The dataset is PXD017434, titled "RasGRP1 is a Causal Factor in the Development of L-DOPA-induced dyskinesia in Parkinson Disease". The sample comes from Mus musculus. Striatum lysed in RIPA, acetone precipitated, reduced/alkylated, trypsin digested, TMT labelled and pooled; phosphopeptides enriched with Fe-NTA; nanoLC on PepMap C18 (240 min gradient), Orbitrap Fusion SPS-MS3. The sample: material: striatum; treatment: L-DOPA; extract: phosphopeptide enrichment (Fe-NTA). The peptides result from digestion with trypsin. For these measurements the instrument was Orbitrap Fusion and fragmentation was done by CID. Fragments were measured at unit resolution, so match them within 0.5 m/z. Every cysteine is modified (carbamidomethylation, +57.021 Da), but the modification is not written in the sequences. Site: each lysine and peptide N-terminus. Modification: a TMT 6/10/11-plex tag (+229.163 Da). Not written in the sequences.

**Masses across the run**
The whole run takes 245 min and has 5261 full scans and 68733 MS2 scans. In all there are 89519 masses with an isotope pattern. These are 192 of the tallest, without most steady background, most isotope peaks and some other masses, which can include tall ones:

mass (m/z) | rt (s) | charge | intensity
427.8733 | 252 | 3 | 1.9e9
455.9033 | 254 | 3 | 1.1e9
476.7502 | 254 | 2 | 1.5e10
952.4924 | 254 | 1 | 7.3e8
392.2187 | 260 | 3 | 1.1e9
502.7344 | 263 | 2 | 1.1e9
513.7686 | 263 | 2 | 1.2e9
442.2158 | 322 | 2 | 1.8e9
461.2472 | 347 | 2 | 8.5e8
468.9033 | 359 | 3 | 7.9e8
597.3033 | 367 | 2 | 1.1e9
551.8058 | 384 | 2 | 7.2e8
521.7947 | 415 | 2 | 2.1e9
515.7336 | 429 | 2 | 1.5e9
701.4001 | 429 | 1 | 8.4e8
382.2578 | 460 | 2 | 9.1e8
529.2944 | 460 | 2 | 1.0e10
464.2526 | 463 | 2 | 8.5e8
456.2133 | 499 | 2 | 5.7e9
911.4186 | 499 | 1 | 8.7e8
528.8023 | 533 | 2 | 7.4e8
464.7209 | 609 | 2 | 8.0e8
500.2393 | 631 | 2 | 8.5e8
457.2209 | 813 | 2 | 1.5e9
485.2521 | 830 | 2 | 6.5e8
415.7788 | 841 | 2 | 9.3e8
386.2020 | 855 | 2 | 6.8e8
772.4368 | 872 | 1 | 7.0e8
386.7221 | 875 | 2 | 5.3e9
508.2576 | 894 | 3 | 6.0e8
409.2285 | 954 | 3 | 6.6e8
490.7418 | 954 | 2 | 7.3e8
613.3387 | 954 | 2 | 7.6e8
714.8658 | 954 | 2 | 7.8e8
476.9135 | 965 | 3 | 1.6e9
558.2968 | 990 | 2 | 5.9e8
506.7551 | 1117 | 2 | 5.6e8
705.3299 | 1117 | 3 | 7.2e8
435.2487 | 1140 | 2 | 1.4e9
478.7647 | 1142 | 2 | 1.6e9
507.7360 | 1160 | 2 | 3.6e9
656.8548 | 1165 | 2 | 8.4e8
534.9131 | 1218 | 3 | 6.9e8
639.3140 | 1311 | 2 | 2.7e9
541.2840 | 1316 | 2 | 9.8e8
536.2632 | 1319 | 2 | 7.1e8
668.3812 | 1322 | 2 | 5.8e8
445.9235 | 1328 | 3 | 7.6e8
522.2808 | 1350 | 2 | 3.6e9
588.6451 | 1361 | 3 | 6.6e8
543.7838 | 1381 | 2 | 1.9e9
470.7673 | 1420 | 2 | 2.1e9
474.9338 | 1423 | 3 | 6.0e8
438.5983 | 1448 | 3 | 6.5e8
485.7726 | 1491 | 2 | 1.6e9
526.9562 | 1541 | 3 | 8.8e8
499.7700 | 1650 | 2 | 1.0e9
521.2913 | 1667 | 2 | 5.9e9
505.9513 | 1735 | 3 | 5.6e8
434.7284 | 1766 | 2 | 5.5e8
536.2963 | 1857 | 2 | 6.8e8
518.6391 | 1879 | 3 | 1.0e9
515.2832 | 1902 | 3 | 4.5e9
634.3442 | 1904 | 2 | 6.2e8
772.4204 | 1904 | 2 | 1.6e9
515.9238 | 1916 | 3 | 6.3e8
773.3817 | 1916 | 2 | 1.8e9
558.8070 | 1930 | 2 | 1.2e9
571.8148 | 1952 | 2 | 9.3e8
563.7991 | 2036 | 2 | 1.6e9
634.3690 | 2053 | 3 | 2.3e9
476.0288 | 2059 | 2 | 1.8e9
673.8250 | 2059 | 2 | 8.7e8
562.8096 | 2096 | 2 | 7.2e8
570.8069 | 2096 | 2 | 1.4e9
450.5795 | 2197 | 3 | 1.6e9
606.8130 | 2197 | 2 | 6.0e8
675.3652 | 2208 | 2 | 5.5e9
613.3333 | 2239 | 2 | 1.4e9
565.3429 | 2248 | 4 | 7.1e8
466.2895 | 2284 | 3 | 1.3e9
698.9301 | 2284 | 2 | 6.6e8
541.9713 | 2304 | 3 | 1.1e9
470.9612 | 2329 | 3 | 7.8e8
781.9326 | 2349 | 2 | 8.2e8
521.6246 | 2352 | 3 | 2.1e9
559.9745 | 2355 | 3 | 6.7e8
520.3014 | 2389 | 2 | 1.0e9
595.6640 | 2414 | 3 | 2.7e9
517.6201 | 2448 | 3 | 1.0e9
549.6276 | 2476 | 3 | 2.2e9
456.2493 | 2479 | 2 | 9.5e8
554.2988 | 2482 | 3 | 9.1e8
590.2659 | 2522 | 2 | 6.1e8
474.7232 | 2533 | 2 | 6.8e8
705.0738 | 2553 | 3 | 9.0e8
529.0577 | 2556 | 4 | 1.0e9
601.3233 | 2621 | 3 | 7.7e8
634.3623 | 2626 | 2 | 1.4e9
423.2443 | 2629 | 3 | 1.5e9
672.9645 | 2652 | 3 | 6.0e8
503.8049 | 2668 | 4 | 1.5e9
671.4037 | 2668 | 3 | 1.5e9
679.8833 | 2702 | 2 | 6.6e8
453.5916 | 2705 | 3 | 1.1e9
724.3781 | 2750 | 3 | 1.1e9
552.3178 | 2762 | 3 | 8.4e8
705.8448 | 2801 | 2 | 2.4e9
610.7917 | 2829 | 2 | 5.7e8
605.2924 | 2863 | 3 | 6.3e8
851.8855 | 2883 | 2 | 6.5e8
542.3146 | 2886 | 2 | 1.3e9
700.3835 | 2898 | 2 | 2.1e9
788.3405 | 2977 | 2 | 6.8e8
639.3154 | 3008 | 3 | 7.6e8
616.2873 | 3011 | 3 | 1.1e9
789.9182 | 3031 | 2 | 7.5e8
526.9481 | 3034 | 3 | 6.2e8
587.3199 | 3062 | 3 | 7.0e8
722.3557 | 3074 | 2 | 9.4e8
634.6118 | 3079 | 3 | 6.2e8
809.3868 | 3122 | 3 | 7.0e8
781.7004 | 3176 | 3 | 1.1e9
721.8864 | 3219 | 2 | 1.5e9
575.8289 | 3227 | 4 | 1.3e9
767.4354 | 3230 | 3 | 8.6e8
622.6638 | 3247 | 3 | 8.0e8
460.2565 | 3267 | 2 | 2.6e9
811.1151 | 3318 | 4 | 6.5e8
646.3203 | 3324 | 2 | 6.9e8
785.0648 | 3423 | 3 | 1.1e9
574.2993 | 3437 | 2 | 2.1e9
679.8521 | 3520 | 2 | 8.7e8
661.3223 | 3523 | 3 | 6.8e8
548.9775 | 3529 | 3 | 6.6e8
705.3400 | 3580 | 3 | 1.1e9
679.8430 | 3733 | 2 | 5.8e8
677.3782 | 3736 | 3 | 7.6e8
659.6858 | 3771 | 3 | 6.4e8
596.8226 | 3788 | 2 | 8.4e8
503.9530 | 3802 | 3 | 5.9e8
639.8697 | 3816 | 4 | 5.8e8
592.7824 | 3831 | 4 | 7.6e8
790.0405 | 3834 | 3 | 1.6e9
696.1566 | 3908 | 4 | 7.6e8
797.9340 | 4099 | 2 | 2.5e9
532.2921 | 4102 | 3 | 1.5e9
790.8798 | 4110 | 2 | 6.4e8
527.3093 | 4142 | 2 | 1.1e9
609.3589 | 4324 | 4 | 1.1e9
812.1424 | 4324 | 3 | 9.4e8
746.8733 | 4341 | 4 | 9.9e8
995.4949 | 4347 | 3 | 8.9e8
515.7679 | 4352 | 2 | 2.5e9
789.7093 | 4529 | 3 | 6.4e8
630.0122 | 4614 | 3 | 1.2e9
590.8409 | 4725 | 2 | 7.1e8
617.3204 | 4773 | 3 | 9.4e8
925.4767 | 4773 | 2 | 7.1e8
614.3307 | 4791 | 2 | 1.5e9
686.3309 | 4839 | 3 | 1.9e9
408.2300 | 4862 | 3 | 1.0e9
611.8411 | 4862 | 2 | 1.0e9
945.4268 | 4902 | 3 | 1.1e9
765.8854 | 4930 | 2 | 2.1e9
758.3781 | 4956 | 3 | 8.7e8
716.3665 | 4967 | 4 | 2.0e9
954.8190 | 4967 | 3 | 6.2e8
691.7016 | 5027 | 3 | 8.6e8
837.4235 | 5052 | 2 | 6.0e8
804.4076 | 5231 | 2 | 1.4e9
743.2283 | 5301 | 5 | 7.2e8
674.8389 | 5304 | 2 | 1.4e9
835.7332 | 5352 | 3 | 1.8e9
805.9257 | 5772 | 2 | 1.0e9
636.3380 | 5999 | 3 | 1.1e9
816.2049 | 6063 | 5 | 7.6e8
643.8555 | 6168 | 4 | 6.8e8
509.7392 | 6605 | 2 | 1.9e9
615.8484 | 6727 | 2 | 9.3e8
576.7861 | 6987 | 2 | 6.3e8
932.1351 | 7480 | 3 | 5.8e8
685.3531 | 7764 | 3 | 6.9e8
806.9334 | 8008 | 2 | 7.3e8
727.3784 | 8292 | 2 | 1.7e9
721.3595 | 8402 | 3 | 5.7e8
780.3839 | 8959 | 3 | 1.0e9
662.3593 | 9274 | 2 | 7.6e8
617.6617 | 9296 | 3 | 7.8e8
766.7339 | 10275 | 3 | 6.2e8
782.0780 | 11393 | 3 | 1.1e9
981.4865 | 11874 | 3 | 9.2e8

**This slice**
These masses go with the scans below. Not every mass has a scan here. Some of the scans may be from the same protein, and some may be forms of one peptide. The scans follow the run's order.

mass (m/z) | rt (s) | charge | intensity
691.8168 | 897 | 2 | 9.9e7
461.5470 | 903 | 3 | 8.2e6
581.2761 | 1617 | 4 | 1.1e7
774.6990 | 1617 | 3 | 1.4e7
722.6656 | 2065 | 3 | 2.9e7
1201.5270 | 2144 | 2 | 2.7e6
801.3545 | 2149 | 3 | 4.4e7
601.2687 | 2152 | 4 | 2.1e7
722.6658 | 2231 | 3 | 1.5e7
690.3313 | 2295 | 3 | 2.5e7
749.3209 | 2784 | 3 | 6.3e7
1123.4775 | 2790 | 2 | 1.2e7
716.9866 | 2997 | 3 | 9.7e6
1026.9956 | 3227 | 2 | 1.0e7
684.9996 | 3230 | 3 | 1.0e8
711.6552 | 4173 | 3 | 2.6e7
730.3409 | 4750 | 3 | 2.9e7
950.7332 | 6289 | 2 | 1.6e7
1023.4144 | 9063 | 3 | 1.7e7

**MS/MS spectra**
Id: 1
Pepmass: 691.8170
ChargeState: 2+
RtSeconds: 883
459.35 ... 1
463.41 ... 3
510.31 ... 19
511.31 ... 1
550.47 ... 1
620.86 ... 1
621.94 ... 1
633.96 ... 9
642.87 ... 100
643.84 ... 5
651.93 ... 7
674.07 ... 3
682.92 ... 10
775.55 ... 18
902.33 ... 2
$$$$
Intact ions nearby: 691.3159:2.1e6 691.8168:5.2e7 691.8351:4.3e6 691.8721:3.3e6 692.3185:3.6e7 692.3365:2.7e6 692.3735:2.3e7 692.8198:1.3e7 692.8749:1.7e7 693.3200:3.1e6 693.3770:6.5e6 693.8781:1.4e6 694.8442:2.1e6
Hits:
1. PNS(+79.97)PQSSGSGR (80%)
From: Ankyrin repeat domain-containing protein 63 (Ankrd63, A2ARS0), if the peptide is right
Ion assignments:
ion	m/z
y5	463.41
b3-H3PO4	510.31
b3-H3PO4 isotope	511.31
parent-H3PO4++	642.87
parent-H2O++	682.92
y8	775.55

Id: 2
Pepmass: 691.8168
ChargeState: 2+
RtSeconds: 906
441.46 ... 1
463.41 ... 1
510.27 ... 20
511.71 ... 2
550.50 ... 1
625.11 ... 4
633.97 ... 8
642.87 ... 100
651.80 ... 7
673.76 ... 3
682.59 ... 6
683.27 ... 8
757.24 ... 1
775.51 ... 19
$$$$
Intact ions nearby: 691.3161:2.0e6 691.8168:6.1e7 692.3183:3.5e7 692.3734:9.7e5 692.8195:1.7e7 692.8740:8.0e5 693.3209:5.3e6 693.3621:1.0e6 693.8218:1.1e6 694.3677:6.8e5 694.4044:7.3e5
Hits:
1. PNS(+79.97)PQSSGSGR (85%)
From: Ankyrin repeat domain-containing protein 63 (Ankrd63, A2ARS0)
Ion assignments:
ion	m/z
b2	441.46
b3-H3PO4	510.27
parent-H3PO4++	642.87
parent-H2O++	683.27
y8	775.51

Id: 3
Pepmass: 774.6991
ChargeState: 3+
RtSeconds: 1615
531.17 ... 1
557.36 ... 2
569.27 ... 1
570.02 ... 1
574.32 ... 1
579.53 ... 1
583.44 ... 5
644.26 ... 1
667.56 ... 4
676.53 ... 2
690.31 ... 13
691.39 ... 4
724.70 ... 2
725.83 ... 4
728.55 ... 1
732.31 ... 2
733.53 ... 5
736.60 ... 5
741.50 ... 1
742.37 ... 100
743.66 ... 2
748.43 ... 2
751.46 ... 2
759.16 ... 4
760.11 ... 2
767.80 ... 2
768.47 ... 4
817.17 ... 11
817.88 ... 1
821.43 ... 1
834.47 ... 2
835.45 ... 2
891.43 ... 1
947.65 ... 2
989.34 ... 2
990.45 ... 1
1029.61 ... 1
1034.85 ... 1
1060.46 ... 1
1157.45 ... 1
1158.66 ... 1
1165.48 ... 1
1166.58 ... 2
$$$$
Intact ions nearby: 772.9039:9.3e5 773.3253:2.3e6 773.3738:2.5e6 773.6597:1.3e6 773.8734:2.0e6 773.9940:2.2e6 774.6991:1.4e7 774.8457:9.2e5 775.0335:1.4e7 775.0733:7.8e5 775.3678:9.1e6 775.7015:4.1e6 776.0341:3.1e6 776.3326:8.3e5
Hits:
1. GSNSDSPPGHPAPAPS(+79.97)PERR (90%)
From: Ankyrin repeat domain-containing protein 63 (Ankrd63, A2ARS0)
Ion assignments:
ion	m/z
b5	690.31
b5 isotope	691.39
parent-H3PO4+++	742.37
b14++	751.46
y15++	817.17
b16-H3PO4++	834.47
y8	989.34
y8 isotope	990.45

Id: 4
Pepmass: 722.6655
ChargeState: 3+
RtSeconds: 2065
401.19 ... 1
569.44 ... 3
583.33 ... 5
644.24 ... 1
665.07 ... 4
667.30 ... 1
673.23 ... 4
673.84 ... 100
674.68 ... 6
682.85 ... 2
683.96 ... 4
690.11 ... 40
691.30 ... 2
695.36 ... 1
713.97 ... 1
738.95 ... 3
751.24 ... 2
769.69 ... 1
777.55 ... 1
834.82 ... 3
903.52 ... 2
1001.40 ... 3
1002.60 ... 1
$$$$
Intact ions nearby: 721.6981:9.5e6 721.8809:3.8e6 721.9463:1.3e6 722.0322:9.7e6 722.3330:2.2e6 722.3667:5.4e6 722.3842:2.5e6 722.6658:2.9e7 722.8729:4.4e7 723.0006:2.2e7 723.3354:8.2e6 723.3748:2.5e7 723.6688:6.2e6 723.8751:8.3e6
Hits:
1. GSNSDSPPGHPAPAPS(+79.97)PER (90%)
From: Ankyrin repeat domain-containing protein 63 (Ankrd63, A2ARS0)
Ion assignments:
ion	m/z
b10++	583.33
y5	665.07
b5-NH3	673.23
parent-H3PO4+++	690.11
y14++	738.95
b16-H3PO4++	834.82
y9-H3PO4	903.52
y9	1001.40

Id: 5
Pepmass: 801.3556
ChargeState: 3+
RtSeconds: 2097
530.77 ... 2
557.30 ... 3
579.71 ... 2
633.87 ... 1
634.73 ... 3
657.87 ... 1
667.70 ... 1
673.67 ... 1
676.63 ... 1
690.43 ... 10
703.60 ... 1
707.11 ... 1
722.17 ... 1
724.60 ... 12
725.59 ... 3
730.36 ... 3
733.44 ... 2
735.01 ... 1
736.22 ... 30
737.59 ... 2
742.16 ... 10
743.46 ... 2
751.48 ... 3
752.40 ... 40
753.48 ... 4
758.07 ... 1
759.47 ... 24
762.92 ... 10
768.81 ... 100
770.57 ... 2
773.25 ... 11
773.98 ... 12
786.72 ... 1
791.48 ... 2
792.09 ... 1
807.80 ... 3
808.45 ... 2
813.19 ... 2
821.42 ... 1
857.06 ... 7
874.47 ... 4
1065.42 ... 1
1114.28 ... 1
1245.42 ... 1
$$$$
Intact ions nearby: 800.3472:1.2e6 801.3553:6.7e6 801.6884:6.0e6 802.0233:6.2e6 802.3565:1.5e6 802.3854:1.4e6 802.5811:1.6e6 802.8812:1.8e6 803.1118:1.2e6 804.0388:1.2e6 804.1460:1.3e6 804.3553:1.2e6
Hits:
1. GSNSDS(+79.97)PPGHPAPAPS(+79.97)PERR (95%)
From: Ankyrin repeat domain-containing protein 63 (Ankrd63, A2ARS0)
Ion assignments:
ion	m/z
y10++	579.71
b5	690.43
b14-H3PO4++	742.16
b19+++	743.46
b6-H3PO4	759.47
parent-H3PO4+++	768.81
y14++	773.25
y15-H3PO4++	807.80
y15++	857.06

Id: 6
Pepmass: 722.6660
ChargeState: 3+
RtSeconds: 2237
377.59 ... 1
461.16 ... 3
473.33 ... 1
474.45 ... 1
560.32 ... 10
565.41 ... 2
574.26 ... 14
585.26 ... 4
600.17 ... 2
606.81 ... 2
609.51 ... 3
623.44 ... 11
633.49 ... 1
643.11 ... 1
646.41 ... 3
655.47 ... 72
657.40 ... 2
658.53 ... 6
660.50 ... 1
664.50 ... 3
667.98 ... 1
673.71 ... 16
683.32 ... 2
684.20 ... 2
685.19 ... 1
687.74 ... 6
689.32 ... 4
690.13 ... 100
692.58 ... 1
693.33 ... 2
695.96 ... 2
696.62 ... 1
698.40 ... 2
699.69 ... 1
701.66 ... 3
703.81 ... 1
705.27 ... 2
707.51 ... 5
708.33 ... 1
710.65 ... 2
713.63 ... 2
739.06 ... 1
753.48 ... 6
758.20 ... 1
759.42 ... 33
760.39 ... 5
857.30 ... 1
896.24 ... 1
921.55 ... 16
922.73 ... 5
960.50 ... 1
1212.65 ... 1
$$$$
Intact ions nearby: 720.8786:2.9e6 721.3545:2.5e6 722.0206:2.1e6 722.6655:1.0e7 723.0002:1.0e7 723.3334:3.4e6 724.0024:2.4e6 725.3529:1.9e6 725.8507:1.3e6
Hits:
1. GSNSDS(+79.97)PPGHPAPAPSPER (90%)
From: Ankyrin repeat domain-containing protein 63 (Ankrd63, A2ARS0)
Ion assignments:
ion	m/z
y9++	461.16
y16+++	560.32
b10-H3PO4++	574.26
y5	585.26
y12++	606.81
b10++	623.44
y13-H2O++	646.41
y13++	655.47
b12-H3PO4++	658.53
parent-H3PO4+++	690.13
b12-H2O++	698.40
y7	753.48
b6-H3PO4	759.42
b6-H3PO4 isotope	760.39
y9	921.55
y9 isotope	922.73
y12	1212.65

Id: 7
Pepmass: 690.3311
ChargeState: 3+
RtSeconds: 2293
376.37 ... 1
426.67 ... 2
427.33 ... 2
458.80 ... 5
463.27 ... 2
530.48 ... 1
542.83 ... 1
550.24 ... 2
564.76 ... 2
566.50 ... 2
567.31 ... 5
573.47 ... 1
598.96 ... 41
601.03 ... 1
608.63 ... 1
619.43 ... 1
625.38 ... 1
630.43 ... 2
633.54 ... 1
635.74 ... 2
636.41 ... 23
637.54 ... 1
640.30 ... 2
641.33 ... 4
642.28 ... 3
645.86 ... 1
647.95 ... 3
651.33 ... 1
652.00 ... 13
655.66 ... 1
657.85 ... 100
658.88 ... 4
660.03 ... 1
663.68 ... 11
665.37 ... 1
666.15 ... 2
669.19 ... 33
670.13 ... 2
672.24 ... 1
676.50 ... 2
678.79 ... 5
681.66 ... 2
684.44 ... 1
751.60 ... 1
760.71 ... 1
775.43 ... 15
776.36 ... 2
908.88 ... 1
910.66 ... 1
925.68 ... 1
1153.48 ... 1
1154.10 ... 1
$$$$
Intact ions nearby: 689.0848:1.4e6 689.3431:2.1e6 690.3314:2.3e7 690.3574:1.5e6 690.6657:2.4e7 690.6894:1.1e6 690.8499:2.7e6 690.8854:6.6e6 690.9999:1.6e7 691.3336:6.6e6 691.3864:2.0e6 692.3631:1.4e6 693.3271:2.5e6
Hits:
1. AGALM(+15.99)ARPNS(+79.97)PQSSGSGR (99%)
From: Ankyrin repeat domain-containing protein 63 (Ankrd63, A2ARS0)
Ion assignments:
ion	m/z
b7++	458.80
b10-H3PO4++	598.96
parent-H3PO4+++	657.85
y8	775.43
y8 isotope	776.36

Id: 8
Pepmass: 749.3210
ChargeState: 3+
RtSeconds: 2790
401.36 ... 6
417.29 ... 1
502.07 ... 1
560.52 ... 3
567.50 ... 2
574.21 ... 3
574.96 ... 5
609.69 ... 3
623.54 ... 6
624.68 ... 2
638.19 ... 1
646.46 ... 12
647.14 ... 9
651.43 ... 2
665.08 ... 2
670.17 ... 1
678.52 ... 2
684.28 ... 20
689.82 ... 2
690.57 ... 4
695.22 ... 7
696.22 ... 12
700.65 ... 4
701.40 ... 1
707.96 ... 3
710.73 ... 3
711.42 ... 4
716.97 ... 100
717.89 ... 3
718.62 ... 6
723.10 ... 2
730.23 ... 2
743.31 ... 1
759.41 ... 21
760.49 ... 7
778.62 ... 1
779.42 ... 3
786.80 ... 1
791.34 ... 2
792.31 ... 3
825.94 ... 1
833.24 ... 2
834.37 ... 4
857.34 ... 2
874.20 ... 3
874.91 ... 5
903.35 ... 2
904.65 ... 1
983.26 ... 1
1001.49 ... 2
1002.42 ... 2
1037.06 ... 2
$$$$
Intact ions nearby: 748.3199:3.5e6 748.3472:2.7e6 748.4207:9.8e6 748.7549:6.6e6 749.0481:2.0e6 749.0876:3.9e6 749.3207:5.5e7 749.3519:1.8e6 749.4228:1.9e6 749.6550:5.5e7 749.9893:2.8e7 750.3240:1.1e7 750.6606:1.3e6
Hits:
1. GSNSDS(+79.97)PPGHPAPAPS(+79.97)PER (85%)
2. GSNS(+79.97)DSPPGHPAPAPS(+79.97)PER (5%)
3. GS(+79.97)NSDSPPGHPAPAPS(+79.97)PER (5%)
From: Ankyrin repeat domain-containing protein 63 (Ankrd63, A2ARS0)
Ion assignments (best match):
ion	m/z
y3	401.36
y5-H3PO4	567.50
y13-H3PO4++	646.46
y12++	647.14
b5	690.57
parent-H3PO4+++	716.97
b6-H3PO4	759.41
b6-H3PO4 isotope	760.49
y9	1001.49

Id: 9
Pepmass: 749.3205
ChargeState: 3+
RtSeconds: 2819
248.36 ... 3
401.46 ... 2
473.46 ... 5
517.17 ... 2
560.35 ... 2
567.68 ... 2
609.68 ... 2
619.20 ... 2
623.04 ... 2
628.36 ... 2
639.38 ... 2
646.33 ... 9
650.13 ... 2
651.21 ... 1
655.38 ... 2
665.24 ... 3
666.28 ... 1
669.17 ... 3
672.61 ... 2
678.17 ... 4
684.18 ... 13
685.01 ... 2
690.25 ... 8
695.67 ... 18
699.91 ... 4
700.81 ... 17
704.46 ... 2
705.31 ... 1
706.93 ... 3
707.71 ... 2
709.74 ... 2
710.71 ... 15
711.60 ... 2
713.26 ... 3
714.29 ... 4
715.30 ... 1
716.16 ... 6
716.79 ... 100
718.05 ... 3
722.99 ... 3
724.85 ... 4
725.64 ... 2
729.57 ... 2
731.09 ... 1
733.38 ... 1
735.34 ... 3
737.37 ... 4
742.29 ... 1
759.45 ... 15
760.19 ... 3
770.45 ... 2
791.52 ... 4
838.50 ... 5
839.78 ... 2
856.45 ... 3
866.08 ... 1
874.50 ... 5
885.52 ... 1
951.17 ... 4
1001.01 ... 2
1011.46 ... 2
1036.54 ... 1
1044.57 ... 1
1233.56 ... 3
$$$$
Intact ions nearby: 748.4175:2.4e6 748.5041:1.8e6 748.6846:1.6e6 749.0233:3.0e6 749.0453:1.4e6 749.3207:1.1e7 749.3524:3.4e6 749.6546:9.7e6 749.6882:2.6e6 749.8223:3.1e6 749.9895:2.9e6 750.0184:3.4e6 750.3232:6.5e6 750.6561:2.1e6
Hits:
1. GSNSDS(+79.97)PPGHPAPAPS(+79.97)PER (85%)
2. GS(+79.97)NSDSPPGHPAPAPS(+79.97)PER (10%)
3. GSNS(+79.97)DSPPGHPAPAPS(+79.97)PER (5%)
From: Ankyrin repeat domain-containing protein 63 (Ankrd63, A2ARS0)
Ion assignments (best match):
ion	m/z
y13-H3PO4++	646.33
y5	665.24
y5 isotope	666.28
b5	690.25
y13++	695.67
b13-H3PO4++	706.93
parent-H3PO4+++	716.79
y7-H3PO4	735.34
b6-H3PO4	759.45
b15++	839.78
b7-H3PO4	856.45
b16-H3PO4++	874.50

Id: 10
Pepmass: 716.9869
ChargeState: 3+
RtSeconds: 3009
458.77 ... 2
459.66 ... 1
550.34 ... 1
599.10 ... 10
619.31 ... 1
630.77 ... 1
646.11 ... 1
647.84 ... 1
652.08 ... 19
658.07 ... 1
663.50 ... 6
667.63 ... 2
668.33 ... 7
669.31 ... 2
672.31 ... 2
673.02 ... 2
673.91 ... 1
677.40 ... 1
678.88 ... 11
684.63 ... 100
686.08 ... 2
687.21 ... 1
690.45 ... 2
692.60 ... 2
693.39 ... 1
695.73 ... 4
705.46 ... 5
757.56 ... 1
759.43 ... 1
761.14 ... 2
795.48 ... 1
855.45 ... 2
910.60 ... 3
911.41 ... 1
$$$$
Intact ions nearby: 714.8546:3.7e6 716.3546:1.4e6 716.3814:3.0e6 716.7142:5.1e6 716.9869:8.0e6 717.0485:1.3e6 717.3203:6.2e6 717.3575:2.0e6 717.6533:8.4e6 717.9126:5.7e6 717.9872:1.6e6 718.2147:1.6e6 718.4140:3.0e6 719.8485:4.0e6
Hits:
1. AGALM(+15.99)ARPNS(+79.97)PQSSGS(+79.97)GR (20%)
2. AGALM(+15.99)ARPNS(+79.97)PQSS(+79.97)GSGR (20%)
3. AGALM(+15.99)ARPNS(+79.97)PQS(+79.97)SGSGR (15%)
From: Ankyrin repeat domain-containing protein 63 (Ankrd63, A2ARS0), if the peptide is right
Ion assignments (best match):
ion	m/z
b7++	458.77
b10-H3PO4++	599.10
parent-H3PO4+++	684.63
b16-H3PO4++	910.60

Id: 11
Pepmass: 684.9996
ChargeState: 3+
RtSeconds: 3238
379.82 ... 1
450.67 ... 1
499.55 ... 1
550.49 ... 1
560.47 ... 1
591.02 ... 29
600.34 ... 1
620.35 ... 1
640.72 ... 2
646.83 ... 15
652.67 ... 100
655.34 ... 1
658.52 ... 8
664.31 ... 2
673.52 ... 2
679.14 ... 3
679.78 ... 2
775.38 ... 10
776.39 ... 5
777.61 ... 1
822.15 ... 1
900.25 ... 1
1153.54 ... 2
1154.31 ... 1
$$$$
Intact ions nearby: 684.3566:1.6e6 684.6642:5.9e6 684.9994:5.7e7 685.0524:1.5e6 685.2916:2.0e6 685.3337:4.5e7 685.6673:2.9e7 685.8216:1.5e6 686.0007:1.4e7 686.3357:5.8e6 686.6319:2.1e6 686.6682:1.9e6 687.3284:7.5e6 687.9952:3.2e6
Hits:
1. AGALMARPNS(+79.97)PQSSGSGR (90%)
From: Ankyrin repeat domain-containing protein 63 (Ankrd63, A2ARS0)
Ion assignments:
ion	m/z
b10-H3PO4++	591.02
parent-H3PO4+++	652.67
parent-H2O+++	679.14
y8	775.38
y8 isotope	776.39
y11	1153.54

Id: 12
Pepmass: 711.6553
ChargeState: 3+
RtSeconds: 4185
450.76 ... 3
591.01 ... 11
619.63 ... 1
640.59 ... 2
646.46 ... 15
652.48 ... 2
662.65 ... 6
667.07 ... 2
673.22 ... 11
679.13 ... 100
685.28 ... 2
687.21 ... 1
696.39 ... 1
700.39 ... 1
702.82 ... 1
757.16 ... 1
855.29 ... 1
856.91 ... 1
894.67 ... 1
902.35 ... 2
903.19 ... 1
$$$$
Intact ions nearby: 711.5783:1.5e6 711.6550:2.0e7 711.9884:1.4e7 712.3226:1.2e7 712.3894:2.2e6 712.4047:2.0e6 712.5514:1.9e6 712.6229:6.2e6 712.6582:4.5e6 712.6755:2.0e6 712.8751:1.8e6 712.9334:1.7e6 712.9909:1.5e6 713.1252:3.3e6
Hits:
1. AGALMARPNS(+79.97)PQSSGS(+79.97)GR (35%)
2. AGALMARPNS(+79.97)PQSS(+79.97)GSGR (30%)
3. AGALMARPNS(+79.97)PQS(+79.97)SGSGR (25%)
From: Ankyrin repeat domain-containing protein 63 (Ankrd63, A2ARS0)
Ion assignments (best match):
ion	m/z
b7++	450.76
b10-H3PO4++	591.01
y12-H3PO4++	646.46
b5	673.22
parent-H3PO4+++	679.13

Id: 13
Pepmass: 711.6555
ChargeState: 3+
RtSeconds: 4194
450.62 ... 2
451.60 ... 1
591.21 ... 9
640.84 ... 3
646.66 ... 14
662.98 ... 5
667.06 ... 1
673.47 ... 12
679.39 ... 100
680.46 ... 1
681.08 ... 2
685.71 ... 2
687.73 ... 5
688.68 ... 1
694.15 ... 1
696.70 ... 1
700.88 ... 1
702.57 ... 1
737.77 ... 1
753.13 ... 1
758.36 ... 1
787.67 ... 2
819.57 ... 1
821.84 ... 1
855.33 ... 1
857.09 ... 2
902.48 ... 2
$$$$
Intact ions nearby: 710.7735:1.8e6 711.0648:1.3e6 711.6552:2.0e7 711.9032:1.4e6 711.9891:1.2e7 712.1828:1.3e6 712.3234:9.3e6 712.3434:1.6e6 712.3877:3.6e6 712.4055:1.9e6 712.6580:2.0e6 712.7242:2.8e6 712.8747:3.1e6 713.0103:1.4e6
Hits:
1. AGALMARPNS(+79.97)PQSSGS(+79.97)GR (35%)
2. AGALMARPNS(+79.97)PQSS(+79.97)GSGR (30%)
3. AGALMARPNS(+79.97)PQS(+79.97)SGSGR (20%)
From: Ankyrin repeat domain-containing protein 63 (Ankrd63, A2ARS0)
Ion assignments (best match):
ion	m/z
b10-H3PO4++	591.21
y12-H3PO4++	646.66
b5	673.47
parent-H3PO4+++	679.39

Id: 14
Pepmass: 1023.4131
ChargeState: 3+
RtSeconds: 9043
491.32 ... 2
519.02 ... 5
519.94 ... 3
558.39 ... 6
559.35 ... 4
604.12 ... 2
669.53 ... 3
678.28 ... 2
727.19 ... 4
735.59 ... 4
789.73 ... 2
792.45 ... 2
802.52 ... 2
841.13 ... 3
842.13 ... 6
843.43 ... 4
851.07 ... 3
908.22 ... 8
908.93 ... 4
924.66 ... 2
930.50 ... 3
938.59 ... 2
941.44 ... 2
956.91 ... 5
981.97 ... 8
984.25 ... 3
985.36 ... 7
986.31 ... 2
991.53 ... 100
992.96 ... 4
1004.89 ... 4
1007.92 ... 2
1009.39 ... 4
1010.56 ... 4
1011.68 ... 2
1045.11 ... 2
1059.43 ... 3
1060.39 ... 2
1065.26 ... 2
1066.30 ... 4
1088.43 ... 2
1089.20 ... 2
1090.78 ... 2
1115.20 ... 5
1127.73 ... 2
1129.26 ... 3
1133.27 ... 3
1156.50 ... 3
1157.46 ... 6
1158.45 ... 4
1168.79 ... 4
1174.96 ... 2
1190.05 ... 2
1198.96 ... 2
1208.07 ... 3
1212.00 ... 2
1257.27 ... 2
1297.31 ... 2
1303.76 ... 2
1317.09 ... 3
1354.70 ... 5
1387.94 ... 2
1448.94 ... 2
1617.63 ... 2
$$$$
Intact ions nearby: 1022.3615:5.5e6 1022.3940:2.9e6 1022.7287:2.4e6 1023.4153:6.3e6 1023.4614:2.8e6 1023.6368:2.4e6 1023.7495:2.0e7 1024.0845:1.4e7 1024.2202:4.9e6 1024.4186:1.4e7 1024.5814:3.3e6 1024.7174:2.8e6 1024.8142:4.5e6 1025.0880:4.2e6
Hits:
1. SYS(+79.97)RFEEEDDDDDFPAPADGYYR (60%)
2. S(+79.97)YSRFEEEDDDDDFPAPADGYYR (40%)
From: Synaptic vesicle glycoprotein 2A (Sv2a, Q9JIS5)
Ion assignments (best match):
ion	m/z
b6-H3PO4++	491.32
y4	558.39
b10-H3PO4++	735.59
b13-H3PO4++	908.22
b13++	956.91
y9-H2O	991.53
y9	1009.39
b16-H3PO4++	1065.26
y10	1156.50
b21-H3PO4++	1317.09
b9-H3PO4	1354.70

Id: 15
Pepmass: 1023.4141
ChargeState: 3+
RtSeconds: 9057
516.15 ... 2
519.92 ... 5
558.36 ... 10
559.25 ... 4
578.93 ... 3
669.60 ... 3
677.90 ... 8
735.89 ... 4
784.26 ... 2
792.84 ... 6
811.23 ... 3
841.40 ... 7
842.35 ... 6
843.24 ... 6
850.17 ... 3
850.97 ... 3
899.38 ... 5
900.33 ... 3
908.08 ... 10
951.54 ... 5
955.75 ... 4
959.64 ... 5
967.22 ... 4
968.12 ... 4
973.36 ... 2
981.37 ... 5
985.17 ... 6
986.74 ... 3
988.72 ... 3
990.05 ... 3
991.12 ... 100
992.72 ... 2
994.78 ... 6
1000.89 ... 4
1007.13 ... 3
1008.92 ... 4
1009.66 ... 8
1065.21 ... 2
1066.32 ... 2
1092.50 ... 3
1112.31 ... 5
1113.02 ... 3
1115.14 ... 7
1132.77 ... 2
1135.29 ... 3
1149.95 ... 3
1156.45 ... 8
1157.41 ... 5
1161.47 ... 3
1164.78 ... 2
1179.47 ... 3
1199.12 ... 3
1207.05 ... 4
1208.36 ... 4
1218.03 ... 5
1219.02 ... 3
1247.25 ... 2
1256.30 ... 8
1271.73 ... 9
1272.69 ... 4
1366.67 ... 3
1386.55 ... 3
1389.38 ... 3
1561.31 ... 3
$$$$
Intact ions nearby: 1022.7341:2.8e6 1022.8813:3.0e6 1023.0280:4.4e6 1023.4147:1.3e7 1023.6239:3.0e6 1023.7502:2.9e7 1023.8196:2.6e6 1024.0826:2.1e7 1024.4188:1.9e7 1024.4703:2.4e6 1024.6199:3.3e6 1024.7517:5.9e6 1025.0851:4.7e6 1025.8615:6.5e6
Hits:
1. SYS(+79.97)RFEEEDDDDDFPAPADGYYR (60%)
2. S(+79.97)YSRFEEEDDDDDFPAPADGYYR (35%)
From: Synaptic vesicle glycoprotein 2A (Sv2a, Q9JIS5)
Ion assignments (best match):
ion	m/z
y4	558.36
y4 isotope	559.25
b9-H3PO4++	677.90
b11-H3PO4++	792.84
y7	841.40
b12++	899.38
b13-H3PO4++	908.08
parent-H3PO4+++	991.12
y9	1009.66
y10	1156.45
y10 isotope	1157.41
b19-H3PO4++	1207.05
b19++	1256.30
y11	1271.73
y11 isotope	1272.69
y12	1386.55

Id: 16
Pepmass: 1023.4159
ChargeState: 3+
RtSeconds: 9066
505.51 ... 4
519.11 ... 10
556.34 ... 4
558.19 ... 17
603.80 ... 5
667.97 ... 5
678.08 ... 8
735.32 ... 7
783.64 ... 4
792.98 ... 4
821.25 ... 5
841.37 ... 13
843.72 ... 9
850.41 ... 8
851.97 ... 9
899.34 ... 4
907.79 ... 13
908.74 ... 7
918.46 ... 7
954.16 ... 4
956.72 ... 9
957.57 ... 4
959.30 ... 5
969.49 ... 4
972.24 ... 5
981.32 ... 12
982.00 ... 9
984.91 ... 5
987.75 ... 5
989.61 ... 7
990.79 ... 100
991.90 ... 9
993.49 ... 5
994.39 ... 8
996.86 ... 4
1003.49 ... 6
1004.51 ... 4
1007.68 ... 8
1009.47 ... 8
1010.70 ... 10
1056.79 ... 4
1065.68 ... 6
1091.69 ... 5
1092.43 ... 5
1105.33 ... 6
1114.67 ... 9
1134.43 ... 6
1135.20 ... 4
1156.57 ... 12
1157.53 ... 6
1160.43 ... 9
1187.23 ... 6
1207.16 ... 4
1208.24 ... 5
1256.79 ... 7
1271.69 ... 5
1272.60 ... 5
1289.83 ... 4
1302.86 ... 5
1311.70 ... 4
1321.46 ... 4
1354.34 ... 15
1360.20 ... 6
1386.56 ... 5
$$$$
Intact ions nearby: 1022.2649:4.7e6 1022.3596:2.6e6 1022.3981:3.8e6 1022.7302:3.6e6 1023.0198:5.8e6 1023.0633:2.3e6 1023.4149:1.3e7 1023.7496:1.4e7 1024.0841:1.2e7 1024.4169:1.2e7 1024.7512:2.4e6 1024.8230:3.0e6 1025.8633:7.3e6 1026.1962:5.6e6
Hits:
1. SYS(+79.97)RFEEEDDDDDFPAPADGYYR (60%)
2. S(+79.97)YSRFEEEDDDDDFPAPADGYYR (35%)
From: Synaptic vesicle glycoprotein 2A (Sv2a, Q9JIS5)
Ion assignments (best match):
ion	m/z
y4	558.19
b9-H3PO4++	678.08
b10-H3PO4++	735.32
b11-H3PO4++	792.98
y7	841.37
b12-H3PO4++	850.41
b12++	899.34
b13-H3PO4++	907.79
b13++	956.72
b14-H3PO4++ or b6-H3PO4	981.32
parent-H3PO4+++	990.79
y9	1009.47
b16-H3PO4++	1065.68
b16++	1114.67
y10	1156.57
y10 isotope	1157.53
b19-H3PO4++	1207.16
y11	1271.69
y12	1386.56

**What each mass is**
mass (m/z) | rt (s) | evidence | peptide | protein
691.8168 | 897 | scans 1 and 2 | PNS(+79.97)PQSSGSGR | Ankrd63
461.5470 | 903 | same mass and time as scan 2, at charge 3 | PNS(+79.97)PQSSGSGR | Ankrd63
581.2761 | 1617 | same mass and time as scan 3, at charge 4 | GSNSDSPPGHPAPAPS(+79.97)PERR | Ankrd63
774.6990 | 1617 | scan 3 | GSNSDSPPGHPAPAPS(+79.97)PERR | Ankrd63
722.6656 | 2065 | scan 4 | GSNSDSPPGHPAPAPS(+79.97)PER | Ankrd63
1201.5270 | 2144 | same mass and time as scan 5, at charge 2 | GSNSDS(+79.97)PPGHPAPAPS(+79.97)PERR | Ankrd63
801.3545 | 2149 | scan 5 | GSNSDS(+79.97)PPGHPAPAPS(+79.97)PERR | Ankrd63
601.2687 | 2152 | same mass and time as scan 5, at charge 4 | GSNSDS(+79.97)PPGHPAPAPS(+79.97)PERR | Ankrd63
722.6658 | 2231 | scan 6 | GSNSDS(+79.97)PPGHPAPAPSPER | Ankrd63
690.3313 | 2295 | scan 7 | AGALM(+15.99)ARPNS(+79.97)PQSSGSGR | Ankrd63
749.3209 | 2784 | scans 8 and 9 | GSNSDS(+79.97)PPGHPAPAPS(+79.97)PER (site uncertain) | Ankrd63
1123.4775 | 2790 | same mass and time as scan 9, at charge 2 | GSNSDS(+79.97)PPGHPAPAPS(+79.97)PER (site uncertain) | Ankrd63
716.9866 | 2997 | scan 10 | AGALM(+15.99)ARPNS(+79.97)PQSSGS(+79.97)GR (only a guess) | Ankrd63, if the peptide is right
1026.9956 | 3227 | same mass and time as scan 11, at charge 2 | AGALMARPNS(+79.97)PQSSGSGR | Ankrd63
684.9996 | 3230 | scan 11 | AGALMARPNS(+79.97)PQSSGSGR | Ankrd63
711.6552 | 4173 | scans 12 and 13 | AGALMARPNS(+79.97)PQSSGS(+79.97)GR (site uncertain) | Ankrd63
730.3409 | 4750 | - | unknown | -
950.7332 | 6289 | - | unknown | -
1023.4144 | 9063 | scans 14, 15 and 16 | SYS(+79.97)RFEEEDDDDDFPAPADGYYR (site uncertain) | Sv2a

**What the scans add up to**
- Scans 2, 3, 4, 5, 6, 7, 8, 9, 11, 12 and 13: 4 peptides of Ankyrin repeat domain-containing protein 63 (Ankrd63, A2ARS0). These scans cover residues 188-207 and 284-301 of its 390 residues. Scans 1 and 10 may belong here too.